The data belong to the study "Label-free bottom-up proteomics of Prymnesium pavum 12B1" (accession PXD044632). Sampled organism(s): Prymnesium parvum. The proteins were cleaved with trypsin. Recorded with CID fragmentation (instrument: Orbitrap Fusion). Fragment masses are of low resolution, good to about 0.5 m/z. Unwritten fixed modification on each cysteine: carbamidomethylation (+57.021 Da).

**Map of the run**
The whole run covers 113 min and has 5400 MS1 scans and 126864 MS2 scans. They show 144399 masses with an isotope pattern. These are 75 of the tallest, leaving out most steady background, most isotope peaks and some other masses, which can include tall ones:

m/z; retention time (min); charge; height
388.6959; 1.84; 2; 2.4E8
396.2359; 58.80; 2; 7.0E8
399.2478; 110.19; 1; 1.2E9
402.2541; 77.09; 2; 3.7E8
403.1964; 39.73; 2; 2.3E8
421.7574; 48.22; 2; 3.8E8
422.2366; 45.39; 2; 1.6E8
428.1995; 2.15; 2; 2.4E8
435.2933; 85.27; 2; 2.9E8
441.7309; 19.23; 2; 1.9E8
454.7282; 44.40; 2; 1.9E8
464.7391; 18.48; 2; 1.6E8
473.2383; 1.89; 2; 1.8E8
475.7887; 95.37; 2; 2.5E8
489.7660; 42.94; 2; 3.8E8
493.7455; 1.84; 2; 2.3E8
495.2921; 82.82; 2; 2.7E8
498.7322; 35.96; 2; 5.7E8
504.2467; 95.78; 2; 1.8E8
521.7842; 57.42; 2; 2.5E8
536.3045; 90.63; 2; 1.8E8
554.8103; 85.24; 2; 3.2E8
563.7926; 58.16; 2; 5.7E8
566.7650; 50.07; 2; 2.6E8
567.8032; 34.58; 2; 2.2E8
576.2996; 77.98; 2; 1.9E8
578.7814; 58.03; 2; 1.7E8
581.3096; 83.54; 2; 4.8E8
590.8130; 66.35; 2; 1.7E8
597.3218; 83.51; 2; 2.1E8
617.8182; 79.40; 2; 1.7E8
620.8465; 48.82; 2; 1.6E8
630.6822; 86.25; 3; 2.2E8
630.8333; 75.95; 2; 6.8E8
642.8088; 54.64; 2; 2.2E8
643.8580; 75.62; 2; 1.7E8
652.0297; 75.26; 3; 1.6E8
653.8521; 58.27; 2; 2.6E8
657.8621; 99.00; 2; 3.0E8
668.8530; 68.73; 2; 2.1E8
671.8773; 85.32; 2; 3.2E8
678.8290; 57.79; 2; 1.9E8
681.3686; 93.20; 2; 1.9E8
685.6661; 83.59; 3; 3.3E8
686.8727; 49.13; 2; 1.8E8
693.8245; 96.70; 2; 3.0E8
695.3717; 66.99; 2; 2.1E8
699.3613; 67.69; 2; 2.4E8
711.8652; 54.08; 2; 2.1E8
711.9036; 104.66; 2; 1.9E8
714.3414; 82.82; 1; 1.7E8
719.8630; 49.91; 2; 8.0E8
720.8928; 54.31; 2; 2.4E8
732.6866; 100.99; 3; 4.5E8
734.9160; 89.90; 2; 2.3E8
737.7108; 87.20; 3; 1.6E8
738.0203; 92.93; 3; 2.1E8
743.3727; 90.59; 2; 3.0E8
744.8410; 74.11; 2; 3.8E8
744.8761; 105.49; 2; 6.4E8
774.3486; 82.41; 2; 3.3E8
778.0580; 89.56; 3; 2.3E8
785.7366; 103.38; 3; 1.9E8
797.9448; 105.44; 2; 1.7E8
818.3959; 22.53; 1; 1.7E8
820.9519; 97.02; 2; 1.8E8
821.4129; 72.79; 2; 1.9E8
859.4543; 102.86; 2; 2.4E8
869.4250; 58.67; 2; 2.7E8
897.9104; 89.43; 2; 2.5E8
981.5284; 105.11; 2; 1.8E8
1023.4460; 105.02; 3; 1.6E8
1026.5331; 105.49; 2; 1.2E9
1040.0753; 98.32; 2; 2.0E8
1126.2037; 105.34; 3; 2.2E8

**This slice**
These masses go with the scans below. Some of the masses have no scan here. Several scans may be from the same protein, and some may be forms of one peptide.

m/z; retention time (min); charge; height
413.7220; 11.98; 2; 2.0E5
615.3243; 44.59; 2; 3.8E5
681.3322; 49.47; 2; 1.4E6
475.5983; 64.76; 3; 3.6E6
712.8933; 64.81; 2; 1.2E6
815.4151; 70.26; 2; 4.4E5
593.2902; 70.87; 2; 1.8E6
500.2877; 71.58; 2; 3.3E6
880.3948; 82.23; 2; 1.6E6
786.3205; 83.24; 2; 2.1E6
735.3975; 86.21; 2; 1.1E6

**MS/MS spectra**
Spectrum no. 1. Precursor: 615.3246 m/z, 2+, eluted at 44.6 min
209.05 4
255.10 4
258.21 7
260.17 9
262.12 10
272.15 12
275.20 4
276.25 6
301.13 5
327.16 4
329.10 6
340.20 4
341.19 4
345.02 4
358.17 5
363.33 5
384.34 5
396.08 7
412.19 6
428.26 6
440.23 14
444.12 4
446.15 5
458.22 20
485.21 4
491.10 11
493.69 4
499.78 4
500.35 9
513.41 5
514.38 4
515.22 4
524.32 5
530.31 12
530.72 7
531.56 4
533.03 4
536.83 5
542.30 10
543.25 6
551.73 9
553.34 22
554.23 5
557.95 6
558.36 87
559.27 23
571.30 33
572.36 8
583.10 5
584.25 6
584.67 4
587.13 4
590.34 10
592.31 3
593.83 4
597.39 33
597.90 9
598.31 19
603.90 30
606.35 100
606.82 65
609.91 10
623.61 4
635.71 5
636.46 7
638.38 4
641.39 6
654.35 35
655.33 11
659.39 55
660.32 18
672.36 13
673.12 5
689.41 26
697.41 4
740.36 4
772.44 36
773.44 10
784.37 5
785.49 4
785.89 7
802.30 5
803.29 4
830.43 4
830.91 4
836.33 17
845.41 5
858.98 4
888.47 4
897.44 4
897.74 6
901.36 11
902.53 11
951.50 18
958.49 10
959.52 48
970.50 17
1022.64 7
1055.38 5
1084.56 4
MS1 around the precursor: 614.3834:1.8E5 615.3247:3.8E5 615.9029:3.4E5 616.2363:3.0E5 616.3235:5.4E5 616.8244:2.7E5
Call: IGTGELTPANTR
Estimated probability: 99%
Close rivals: none close
Protein: U3 small nucleolar ribonucleoprotein protein MPP10 (AB1Y20_003332, A0AB34JBK6)
Annotation:
y2	276.25
y5	558.36
y6	659.39
y7	772.44
y8	901.36
y9	958.49
y10^2	530.31
b3	272.15
b4	329.10
b5	458.22
b6	571.30
b7	672.36
y2-H2O	258.21
y6-H2O	641.39
b5-H2O	440.23
b6-H2O	553.34
b7-H2O	654.35
a4	301.13
parent-H2O^2	606.35
b6-H2O+i	554.23
y5+i	559.27
b6+i	572.36
b7-H2O+i	655.33
y6+i	660.32
y7+i	773.44

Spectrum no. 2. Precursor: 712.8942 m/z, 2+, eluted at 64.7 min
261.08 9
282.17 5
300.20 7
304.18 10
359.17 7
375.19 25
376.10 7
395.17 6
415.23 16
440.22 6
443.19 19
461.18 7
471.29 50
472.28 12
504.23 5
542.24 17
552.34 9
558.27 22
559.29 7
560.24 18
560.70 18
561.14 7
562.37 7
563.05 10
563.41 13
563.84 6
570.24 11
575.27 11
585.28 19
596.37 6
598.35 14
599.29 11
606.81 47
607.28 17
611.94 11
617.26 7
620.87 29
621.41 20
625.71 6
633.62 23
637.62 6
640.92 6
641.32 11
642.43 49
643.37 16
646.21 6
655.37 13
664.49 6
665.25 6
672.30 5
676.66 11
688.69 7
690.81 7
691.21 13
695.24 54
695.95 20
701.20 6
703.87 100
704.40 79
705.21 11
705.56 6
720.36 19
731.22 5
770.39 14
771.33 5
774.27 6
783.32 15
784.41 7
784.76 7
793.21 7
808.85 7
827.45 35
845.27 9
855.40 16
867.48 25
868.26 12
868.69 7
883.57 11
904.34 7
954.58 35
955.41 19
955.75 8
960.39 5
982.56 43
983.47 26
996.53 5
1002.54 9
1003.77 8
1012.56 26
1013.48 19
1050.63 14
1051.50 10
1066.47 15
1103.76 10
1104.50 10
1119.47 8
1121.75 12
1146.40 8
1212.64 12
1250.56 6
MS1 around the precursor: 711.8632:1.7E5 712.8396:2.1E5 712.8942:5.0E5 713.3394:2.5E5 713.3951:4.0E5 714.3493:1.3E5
Call: LVSLGQGQGPIAER
Estimated probability: 99%
Close rivals: none close
Protein: AAA+ ATPase domain-containing protein (AB1Y20_017932, A0AB34JQH3)
Annotation:
y2	304.18
y3	375.19
y5	585.28
y6	642.43
y7	770.39
y8	827.45
y10	1012.56
y11^2	563.41
y12	1212.64
y12^2	606.81
b3	300.20
b6	598.35
b7	655.37
b8	783.32
b11	1050.63
b12	1121.75
b13	1250.56
y4-NH3	471.29
b3-H2O	282.17
b4-H2O	395.17
parent-H2O^2	703.87
y3+i	376.10
y4-NH3+i	472.28
y6+i	643.37
y7+i	771.33
b8+i	784.41
y10+i	1013.48
b11+i	1051.50

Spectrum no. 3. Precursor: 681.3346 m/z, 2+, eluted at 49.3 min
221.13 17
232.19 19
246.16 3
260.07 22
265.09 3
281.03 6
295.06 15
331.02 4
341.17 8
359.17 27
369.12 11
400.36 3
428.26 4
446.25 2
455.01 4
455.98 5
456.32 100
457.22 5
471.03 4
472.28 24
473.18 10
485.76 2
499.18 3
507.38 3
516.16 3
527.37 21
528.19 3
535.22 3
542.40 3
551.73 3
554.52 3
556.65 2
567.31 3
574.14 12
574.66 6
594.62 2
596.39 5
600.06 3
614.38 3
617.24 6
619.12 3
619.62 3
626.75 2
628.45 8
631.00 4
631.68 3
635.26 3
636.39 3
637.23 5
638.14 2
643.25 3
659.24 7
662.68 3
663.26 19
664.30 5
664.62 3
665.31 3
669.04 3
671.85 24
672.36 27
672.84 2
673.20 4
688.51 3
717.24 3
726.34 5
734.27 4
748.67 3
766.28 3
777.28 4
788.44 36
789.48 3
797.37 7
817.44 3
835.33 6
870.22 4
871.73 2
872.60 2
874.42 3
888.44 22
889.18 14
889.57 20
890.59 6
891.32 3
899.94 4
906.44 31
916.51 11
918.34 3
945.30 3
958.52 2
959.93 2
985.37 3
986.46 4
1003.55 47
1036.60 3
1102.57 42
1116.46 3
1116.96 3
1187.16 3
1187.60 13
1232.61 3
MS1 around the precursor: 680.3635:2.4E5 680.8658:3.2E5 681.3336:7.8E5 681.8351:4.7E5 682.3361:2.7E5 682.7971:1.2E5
Call: CVVSQCTAPLAR
Estimated probability: 99%
Close rivals: none close
Protein: VDE lipocalin domain-containing protein (AB1Y20_002435, A0AB34J932)
Annotation:
y2	246.16
y4	456.32
y5	527.37
y6	628.45
y7	788.44
y8	916.51
y9	1003.55
y10	1102.57
b2	260.07
b3	359.17
b4	446.25
b5	574.14
b6	734.27
b7	835.33
b8	906.44
b10	1116.46
b11	1187.60
b4-H2O	428.26
b6-NH3	717.24
b7-H2O	817.44
b8-H2O	888.44
a2	232.19
parent-H2O^2	672.36
y4+i	457.22
y5+i	528.19
y7+i	789.48

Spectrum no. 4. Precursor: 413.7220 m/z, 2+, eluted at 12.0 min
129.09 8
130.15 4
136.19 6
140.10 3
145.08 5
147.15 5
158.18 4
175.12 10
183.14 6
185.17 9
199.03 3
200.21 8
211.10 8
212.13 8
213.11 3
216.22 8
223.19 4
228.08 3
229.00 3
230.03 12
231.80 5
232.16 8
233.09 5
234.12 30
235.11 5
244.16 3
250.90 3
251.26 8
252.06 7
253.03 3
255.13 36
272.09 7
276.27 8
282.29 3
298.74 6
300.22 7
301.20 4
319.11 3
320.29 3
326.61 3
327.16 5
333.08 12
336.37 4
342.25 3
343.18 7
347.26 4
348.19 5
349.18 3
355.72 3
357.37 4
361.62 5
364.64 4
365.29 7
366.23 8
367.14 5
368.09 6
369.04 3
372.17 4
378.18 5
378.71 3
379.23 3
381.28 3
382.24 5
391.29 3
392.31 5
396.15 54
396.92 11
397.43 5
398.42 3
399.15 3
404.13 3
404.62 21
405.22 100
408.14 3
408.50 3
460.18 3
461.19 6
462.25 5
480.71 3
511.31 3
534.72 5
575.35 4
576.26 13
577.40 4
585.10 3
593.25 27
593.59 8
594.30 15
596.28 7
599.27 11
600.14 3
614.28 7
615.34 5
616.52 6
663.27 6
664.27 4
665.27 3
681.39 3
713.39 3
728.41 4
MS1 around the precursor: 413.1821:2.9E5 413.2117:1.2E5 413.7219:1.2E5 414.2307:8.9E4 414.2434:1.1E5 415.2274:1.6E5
Call: NLHIDSK
Estimated probability: 90%
Close rivals: none close
Protein: AAA+ ATPase domain-containing protein (AB1Y20_017932, A0AB34JQH3)
Annotation:
y1	147.15
y2	234.12
y5	599.27
b2	228.08
b5	593.25
y2-H2O	216.22
b2-NH3	211.10
b5-NH3	576.26
parent-H2O^2	404.62
b5-NH3+i	577.40
y5+i	600.14

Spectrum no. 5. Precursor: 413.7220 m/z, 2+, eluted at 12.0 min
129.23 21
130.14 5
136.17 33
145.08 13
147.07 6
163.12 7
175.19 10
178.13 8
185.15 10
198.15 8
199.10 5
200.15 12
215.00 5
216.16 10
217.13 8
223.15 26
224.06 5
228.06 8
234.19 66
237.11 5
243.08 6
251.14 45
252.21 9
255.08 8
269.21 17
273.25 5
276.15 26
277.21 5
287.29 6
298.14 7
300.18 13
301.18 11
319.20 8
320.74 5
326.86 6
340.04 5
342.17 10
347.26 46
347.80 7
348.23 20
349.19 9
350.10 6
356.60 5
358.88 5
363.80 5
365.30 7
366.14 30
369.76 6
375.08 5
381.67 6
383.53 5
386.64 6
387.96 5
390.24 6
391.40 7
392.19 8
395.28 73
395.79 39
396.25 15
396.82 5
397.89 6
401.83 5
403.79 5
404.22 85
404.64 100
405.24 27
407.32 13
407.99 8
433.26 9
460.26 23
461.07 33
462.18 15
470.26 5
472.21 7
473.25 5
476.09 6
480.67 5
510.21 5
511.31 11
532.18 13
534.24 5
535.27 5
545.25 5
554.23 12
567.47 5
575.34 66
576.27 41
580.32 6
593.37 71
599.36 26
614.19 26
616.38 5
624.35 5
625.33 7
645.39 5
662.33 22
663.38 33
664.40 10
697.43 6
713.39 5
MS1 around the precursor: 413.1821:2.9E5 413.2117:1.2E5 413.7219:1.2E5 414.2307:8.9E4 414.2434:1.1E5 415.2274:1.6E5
The same precursor as scan 4 and at about the same time. The peaks in common include scan 4's b5, y1, y2 and y5.
Call: NLHIDSK
Estimated probability: 99%
Close rivals: none close
Protein: AAA+ ATPase domain-containing protein (AB1Y20_017932, A0AB34JQH3)
Annotation:
y1	147.07
y2	234.19
y5	599.36
y5^2	300.18
b3	365.30
b5	593.37
y1-H2O	129.23
y2-H2O	216.16
b3-H2O	347.26
b4-H2O	460.26
b5-H2O	575.34
b6-H2O	662.33
a2	200.15
parent-H2O^2	404.64

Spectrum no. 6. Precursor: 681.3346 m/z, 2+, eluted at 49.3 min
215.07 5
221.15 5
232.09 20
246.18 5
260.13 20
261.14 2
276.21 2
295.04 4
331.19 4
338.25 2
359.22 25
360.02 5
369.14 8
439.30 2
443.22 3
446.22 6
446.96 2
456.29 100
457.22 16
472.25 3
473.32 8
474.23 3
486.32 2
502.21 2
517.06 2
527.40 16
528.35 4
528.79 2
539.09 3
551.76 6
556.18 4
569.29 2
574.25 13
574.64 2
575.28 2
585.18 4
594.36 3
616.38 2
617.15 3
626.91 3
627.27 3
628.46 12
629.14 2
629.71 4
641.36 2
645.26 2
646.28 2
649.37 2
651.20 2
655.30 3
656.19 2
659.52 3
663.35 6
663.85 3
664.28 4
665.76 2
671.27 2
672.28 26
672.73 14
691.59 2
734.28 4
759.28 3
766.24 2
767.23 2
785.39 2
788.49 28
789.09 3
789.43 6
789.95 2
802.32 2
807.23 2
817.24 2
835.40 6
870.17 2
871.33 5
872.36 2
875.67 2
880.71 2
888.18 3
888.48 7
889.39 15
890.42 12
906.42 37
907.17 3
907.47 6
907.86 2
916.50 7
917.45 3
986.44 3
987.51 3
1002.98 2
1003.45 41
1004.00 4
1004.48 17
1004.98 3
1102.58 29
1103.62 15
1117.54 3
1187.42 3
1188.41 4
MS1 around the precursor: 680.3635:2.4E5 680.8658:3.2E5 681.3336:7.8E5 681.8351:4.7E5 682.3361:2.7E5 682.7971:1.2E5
Same precursor as scan 3 and at about the same time. Shared peaks include that scan's b8, y2, y4, y5, y6, y7, y8 and y10.
Call: CVVSQCTAPLAR
Estimated probability: 99%
Close rivals: none close
Protein: VDE lipocalin domain-containing protein (AB1Y20_002435, A0AB34J932)
Annotation:
y2	246.18
y4	456.29
y5	527.40
y6	628.46
y7	788.49
y8	916.50
y10	1102.58
b2	260.13
b4	446.22
b5	574.25
b6	734.28
b7	835.40
b8	906.42
b5-H2O	556.18
b8-H2O	888.48
b8-NH3	889.39
a2	232.09
a3	331.19
b3 or y3	359.22
y9 or b9	1003.45
parent-H2O^2	672.28
y4+i	457.22
y5+i	528.35
y8+i	917.45
y10+i	1103.62

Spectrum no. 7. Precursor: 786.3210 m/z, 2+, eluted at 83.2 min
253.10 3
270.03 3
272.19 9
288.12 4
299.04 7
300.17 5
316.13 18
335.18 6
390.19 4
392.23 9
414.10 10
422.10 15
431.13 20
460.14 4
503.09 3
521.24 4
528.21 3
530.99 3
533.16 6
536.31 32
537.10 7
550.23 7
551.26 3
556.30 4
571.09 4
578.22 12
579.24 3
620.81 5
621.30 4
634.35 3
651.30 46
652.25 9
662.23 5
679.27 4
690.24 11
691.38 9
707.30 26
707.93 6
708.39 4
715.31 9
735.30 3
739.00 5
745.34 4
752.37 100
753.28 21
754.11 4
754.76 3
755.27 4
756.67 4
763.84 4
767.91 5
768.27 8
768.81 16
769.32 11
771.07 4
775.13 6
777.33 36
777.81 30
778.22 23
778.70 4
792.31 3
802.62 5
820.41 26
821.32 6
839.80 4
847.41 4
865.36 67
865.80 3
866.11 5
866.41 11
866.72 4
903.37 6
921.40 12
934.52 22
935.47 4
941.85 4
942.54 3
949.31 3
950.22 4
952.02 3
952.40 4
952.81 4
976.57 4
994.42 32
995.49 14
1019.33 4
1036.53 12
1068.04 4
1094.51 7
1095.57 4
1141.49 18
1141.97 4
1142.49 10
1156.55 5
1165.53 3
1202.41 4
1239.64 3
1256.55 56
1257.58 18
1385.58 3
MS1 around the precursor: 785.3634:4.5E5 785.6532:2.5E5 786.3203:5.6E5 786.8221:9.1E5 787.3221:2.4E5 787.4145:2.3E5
Call: WEDFELTDNSCR
Estimated probability: 99%
Close rivals: none close
Protein: VDE lipocalin domain-containing protein (AB1Y20_002435, A0AB34J932)
Annotation:
y2	335.18
y3	422.10
y4	536.31
y5	651.30
y6	752.37
y7	865.36
y8	994.42
y9	1141.49
y10	1256.55
y11	1385.58
b2	316.13
b3	431.13
b4	578.22
b5	707.30
b6	820.41
b7	921.40
b8	1036.53
y6-NH3	735.30
y7-H2O	847.41
b3-NH3	414.10
b5-NH3	690.24
b7-H2O	903.37
a2	288.12
a4	550.23
a5	679.27
parent-H2O^2	777.33
b4+i	579.24
y5+i	652.25
y6+i	753.28
b6+i	821.32
y8+i	995.49
y10+i	1257.58

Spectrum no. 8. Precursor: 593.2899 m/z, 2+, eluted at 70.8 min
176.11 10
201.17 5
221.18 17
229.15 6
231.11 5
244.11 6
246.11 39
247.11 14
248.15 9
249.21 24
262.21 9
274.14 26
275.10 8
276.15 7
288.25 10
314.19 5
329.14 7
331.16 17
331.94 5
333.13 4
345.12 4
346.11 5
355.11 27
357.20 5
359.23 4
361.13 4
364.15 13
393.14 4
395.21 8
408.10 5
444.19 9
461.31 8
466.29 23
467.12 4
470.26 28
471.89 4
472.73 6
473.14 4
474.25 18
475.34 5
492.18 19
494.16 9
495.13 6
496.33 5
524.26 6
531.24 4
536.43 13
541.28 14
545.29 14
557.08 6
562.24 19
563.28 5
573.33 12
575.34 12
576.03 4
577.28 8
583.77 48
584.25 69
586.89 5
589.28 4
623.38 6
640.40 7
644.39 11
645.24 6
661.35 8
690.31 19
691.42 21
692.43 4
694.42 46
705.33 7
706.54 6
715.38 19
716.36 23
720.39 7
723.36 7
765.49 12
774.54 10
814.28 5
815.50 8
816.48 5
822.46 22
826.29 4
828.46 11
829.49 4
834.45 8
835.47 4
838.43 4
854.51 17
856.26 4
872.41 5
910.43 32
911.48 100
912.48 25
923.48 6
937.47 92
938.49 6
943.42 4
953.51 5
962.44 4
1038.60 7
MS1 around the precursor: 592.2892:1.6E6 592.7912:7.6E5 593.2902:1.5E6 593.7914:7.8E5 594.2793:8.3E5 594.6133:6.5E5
Call: FTDGAVEAFTK
Estimated probability: 99%
Close rivals: none close
Protein: VDE lipocalin domain-containing protein (AB1Y20_002435, A0AB34J932)
Annotation:
y2	248.15
y3	395.21
y4	466.29
y6	694.42
y7	765.49
y8	822.46
y9	937.47
y10	1038.60
b2	249.21
b3	364.15
b5	492.18
b7	720.39
b9	938.49
y5-H2O	577.28
b3-H2O	346.11
b5-H2O	474.25
b6-H2O	573.33
a2	221.18
a4	393.14
a9	910.43
parent-H2O^2	584.25
y4+i	467.12
b5-H2O+i	475.34

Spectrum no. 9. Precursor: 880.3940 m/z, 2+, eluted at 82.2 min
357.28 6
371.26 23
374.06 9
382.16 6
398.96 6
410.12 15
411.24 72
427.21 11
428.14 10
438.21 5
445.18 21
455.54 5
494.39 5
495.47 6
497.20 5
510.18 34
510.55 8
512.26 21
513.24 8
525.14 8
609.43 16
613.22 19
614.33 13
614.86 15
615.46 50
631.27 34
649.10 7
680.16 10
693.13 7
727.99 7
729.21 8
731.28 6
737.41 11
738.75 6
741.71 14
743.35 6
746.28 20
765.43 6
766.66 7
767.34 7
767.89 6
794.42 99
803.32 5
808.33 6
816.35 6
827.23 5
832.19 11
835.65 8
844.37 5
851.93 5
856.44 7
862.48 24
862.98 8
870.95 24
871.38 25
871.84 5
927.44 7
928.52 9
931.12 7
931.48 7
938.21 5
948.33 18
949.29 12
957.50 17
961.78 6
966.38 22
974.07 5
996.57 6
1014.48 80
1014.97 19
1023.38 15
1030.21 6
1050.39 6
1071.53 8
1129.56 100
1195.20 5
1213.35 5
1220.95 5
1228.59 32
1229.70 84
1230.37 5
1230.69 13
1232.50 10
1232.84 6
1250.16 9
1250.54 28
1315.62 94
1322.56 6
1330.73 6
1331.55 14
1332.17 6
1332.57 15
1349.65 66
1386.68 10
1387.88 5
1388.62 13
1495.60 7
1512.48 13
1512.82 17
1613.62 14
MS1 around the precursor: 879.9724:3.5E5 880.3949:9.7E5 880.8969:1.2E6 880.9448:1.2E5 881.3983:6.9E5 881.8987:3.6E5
Call: GSNDAWDGYGGAVVYTK
Estimated probability: 99%
Close rivals: none close
Protein: VDE lipocalin domain-containing protein (AB1Y20_002435, A0AB34J932)
Annotation:
y3	411.24
y4	510.18
y5	609.43
y7	737.41
y8	794.42
y9	957.50
y10	1014.48
y11	1129.56
y12	1315.62
y13	1386.68
y16^2	851.93
b4	374.06
b5	445.18
b6	631.27
b7	746.28
b8	803.32
b9	966.38
b10	1023.38
b13	1250.54
b14	1349.65
b16	1613.62
y10-H2O	996.57
b5-H2O	427.21
b6-H2O	613.22
b7-NH3	729.21
b9-H2O	948.33
b13-H2O	1232.50
b14-H2O	1331.55
b14-NH3	1332.57
b15-NH3	1495.60
parent-H2O^2	871.38
b9-H2O+i	949.29

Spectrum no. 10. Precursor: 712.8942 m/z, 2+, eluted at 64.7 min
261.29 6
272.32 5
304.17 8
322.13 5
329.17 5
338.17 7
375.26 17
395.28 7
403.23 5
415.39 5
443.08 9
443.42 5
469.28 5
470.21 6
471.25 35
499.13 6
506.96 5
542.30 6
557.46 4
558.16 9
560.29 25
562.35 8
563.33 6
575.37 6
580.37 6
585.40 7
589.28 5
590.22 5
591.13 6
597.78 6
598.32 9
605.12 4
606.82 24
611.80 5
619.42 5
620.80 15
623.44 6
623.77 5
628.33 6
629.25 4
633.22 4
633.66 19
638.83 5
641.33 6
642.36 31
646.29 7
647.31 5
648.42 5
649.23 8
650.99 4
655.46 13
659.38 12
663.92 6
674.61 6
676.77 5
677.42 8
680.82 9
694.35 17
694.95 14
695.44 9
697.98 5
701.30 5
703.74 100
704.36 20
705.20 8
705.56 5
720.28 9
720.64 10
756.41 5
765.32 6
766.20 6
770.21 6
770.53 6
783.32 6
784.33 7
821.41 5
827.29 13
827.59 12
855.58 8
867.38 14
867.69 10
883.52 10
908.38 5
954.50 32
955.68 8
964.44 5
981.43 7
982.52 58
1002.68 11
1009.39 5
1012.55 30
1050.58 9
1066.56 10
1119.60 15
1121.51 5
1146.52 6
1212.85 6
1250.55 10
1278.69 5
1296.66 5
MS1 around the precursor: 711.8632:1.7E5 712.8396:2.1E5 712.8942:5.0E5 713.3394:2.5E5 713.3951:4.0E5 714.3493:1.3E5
Same precursor as scan 2 and at about the same time. Recurring here: scan 2's y2, y3, y5, y6, y7, y8, y10 and y12^2.
Call: LVSLGQGQGPIAER
Estimated probability: 99%
Close rivals: none close
Protein: AAA+ ATPase domain-containing protein (AB1Y20_017932, A0AB34JQH3)
Annotation:
y2	304.17
y3	375.26
y5	585.40
y6	642.36
y7	770.53
y8	827.59
y10	1012.55
y12^2	606.82
b6	598.32
b7	655.46
b11	1050.58
y4-NH3	471.25
b4-H2O	395.28
b6-H2O	580.37
a3	272.32
parent-H2O^2	703.74

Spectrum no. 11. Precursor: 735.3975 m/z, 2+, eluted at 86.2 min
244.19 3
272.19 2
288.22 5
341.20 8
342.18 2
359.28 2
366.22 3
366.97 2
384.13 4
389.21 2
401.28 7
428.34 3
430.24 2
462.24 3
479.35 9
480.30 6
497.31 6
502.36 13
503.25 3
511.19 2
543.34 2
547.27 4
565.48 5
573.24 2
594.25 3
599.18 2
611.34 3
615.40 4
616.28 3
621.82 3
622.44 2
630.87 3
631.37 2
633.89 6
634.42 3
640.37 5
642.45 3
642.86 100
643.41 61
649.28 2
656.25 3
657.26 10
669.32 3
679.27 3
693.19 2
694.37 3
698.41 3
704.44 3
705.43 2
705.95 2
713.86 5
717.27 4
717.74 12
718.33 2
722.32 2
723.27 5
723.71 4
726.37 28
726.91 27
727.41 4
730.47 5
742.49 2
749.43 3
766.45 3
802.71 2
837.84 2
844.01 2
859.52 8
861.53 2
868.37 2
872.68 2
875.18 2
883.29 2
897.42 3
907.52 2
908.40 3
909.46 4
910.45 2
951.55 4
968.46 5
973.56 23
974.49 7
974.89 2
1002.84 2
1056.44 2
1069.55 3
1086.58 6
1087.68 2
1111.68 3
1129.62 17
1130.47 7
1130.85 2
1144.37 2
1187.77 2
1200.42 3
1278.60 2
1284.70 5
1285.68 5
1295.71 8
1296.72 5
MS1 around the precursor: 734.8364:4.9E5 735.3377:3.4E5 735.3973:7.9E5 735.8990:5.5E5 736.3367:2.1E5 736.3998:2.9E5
Call: ANPTLNEDITLIR
Estimated probability: 99%
Close rivals: none close
Protein: AAA+ ATPase domain-containing protein (AB1Y20_017932, A0AB34JQH3)
Annotation:
y2	288.22
y3	401.28
y4	502.36
y5	615.40
y6	730.47
y7	859.52
y8	973.56
y9	1086.58
y10	1187.77
y11	1284.70
y11^2	642.86
b4	384.13
b5	497.31
b6	611.34
b9	968.46
b10	1069.55
b12	1295.71
b4-H2O	366.22
b5-H2O	479.35
b7-H2O	722.32
b9-NH3	951.55
parent-H2O^2	726.37
y4+i	503.25
y8+i	974.49
y9+i	1087.68
b12+i	1296.72

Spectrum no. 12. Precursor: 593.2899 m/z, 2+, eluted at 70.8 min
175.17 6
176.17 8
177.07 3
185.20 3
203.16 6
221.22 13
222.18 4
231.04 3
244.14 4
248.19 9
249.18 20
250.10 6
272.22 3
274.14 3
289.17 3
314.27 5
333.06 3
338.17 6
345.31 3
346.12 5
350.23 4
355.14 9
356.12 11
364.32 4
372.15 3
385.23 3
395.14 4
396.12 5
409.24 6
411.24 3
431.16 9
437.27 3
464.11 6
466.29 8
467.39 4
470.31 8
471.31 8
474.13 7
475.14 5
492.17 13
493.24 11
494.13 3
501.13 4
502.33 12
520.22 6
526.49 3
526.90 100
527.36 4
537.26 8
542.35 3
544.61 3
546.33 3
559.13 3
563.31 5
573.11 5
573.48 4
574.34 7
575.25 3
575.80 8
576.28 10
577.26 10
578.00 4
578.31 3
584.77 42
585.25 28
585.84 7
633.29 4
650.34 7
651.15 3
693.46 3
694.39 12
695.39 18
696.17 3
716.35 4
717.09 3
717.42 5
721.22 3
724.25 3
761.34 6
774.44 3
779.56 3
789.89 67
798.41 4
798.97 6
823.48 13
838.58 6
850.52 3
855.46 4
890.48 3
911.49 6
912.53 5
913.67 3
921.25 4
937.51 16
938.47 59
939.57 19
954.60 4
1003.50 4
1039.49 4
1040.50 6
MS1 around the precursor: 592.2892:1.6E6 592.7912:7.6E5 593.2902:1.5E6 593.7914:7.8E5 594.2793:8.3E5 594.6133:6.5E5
The same precursor as scan 8 and at about the same time. The peaks in common include that scan's b2, b5, b9, y2, y4, y6 and y9.
Call: FTDGAVEAFTK
Estimated probability: 99%
Close rivals: none close
Protein: VDE lipocalin domain-containing protein (AB1Y20_002435, A0AB34J932)
Annotation:
y2	248.19
y4	466.29
y6	694.39
y9	937.51
b2	249.18
b5	492.17
b9	938.47
b10	1039.49
b3-H2O	346.12
a2	221.22
parent-H2O^2	584.77
b9+i	939.57

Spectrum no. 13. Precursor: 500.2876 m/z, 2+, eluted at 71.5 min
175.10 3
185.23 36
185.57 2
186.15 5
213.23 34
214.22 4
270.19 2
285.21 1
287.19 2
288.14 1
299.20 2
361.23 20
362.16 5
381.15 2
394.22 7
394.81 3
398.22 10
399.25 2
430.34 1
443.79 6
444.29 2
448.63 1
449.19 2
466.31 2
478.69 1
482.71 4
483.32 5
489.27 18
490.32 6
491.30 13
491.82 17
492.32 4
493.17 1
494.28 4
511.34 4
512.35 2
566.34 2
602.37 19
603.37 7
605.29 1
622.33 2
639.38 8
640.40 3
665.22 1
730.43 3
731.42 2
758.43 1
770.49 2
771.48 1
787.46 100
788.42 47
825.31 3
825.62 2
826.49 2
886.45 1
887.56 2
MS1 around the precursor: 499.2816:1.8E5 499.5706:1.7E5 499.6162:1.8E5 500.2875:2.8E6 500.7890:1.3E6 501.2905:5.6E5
Call: LVGQLQWR
Estimated probability: 99%
Close rivals: none close
Protein: VDE lipocalin domain-containing protein (AB1Y20_002435, A0AB34J932)
Annotation:
y1	175.10
y2	361.23
y3	489.27
y4	602.37
y5	730.43
y6	787.46
y6^2	394.22
y7^2	443.79
b2	213.23
b3	270.19
b4	398.22
b5	511.34
b6	639.38
b4-NH3	381.15
b5-NH3	494.28
a2	185.23
a5	483.32
parent-H2O^2	491.30
y2+i	362.16
b4+i	399.25
y3+i	490.32
b5+i	512.35
y4+i	603.37
b6+i	640.40
y6+i	788.42

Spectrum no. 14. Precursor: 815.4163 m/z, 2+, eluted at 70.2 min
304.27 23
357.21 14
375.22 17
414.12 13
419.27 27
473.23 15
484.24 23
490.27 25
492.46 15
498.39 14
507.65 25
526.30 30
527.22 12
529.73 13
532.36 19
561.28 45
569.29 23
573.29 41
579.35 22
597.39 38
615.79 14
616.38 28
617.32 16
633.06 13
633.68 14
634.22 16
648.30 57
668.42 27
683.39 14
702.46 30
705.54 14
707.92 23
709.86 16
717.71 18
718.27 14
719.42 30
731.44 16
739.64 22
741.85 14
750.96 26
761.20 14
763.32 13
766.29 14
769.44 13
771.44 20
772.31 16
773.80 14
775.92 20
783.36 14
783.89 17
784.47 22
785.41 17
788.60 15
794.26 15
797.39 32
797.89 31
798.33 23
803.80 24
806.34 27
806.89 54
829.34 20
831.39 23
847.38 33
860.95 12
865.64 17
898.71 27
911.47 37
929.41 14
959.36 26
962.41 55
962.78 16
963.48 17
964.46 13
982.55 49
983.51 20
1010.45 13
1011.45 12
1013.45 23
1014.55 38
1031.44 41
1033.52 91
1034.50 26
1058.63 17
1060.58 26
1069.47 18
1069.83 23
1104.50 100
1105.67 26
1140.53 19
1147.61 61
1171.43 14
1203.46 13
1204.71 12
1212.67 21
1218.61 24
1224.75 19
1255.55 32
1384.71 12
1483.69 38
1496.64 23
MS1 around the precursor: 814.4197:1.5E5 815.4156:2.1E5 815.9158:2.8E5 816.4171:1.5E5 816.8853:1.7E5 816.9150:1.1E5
Call: LLAEVAADQASADEVK
Estimated probability: 99%
Close rivals: none close
Protein: AAA+ ATPase domain-containing protein (AB1Y20_017932, A0AB34JQH3)
Annotation:
y3	375.22
y4	490.27
y5	561.28
y6	648.30
y7	719.42
y8	847.38
y9	962.41
y10	1033.52
y11	1104.50
y12	1203.46
b5	526.30
b6	597.39
b7	668.42
b8	783.36
b9	911.47
b10	982.55
b11	1069.47
b12	1140.53
b13	1255.55
b14	1384.71
b15	1483.69
y3-H2O	357.21
b6-H2O	579.35
a5	498.39
a6	569.29
parent-H2O^2	806.89
b5+i	527.22
b10+i	983.51
y10+i	1034.50
y11+i	1105.67

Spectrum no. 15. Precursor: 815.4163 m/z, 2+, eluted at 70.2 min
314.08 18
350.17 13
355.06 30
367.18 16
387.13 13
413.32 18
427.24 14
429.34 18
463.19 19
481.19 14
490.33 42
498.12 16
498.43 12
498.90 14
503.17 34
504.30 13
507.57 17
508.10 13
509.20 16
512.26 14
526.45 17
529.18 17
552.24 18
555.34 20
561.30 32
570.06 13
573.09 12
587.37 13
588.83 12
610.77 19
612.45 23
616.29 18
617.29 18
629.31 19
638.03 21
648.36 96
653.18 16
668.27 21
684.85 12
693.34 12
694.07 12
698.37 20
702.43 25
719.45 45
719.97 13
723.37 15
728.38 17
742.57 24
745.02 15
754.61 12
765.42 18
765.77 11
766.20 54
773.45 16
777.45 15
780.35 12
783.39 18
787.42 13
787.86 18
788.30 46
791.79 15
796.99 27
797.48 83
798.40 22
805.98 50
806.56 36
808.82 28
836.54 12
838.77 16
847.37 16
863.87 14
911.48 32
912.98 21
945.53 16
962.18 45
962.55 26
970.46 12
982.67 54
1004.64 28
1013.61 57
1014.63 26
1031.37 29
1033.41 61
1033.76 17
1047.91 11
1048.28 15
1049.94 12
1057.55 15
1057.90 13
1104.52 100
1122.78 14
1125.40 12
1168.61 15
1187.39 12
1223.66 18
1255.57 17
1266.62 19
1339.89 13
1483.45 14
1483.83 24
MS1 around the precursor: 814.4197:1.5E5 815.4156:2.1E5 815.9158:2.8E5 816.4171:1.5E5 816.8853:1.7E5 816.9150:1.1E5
Same precursor as scan 14 and at about the same time. Recurring here: scan 14's y4, y5, y6, y7, y8, y9, y10 and y11.
Call: LLAEVAADQASADEVK
Estimated probability: 99%
Close rivals: none close
Protein: AAA+ ATPase domain-containing protein (AB1Y20_017932, A0AB34JQH3)
Annotation:
y4	490.33
y5	561.30
y6	648.36
y7	719.45
y8	847.37
y9	962.18
y10	1033.41
y11	1104.52
b4	427.24
b5	526.45
b7	668.27
b8	783.39
b9	911.48
b10	982.67
b13	1255.57
b15	1483.83
b8-H2O	765.42
a5	498.43
y14^2 or y7-NH3	702.43
parent-H2O^2	805.98

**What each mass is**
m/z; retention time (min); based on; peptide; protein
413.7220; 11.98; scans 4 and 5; NLHIDSK; AAA+ ATPase domain-containing protein (A0AB34JQH3)
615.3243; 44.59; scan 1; IGTGELTPANTR; U3 small nucleolar ribonucleoprotein protein MPP10 (A0AB34JBK6)
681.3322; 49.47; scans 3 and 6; CVVSQCTAPLAR; VDE lipocalin domain-containing protein (A0AB34J932)
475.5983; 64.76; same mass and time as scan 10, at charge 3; LVSLGQGQGPIAER; AAA+ ATPase domain-containing protein (A0AB34JQH3)
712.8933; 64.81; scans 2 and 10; LVSLGQGQGPIAER; AAA+ ATPase domain-containing protein (A0AB34JQH3)
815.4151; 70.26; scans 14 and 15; LLAEVAADQASADEVK; AAA+ ATPase domain-containing protein (A0AB34JQH3)
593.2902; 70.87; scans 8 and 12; FTDGAVEAFTK; VDE lipocalin domain-containing protein (A0AB34J932)
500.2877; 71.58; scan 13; LVGQLQWR; VDE lipocalin domain-containing protein (A0AB34J932)
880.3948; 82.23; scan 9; GSNDAWDGYGGAVVYTK; VDE lipocalin domain-containing protein (A0AB34J932)
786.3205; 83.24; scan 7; WEDFELTDNSCR; VDE lipocalin domain-containing protein (A0AB34J932)
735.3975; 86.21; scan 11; ANPTLNEDITLIR; AAA+ ATPase domain-containing protein (A0AB34JQH3)

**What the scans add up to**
- Scans 2, 4, 5, 10, 11, 14 and 15: 4 peptides of AAA+ ATPase domain-containing protein (AB1Y20_017932, A0AB34JQH3). These scans cover residues 635-641, 1595-1607, 2666-2681 and 3489-3502 of its 4067 residues.
- Scans 3, 6, 7, 8, 9, 12 and 13: 5 peptides of VDE lipocalin domain-containing protein (AB1Y20_002435, A0AB34J932). These scans cover residues 51-62, 97-107, 174-181, 241-257 and 280-291 of its 367 residues.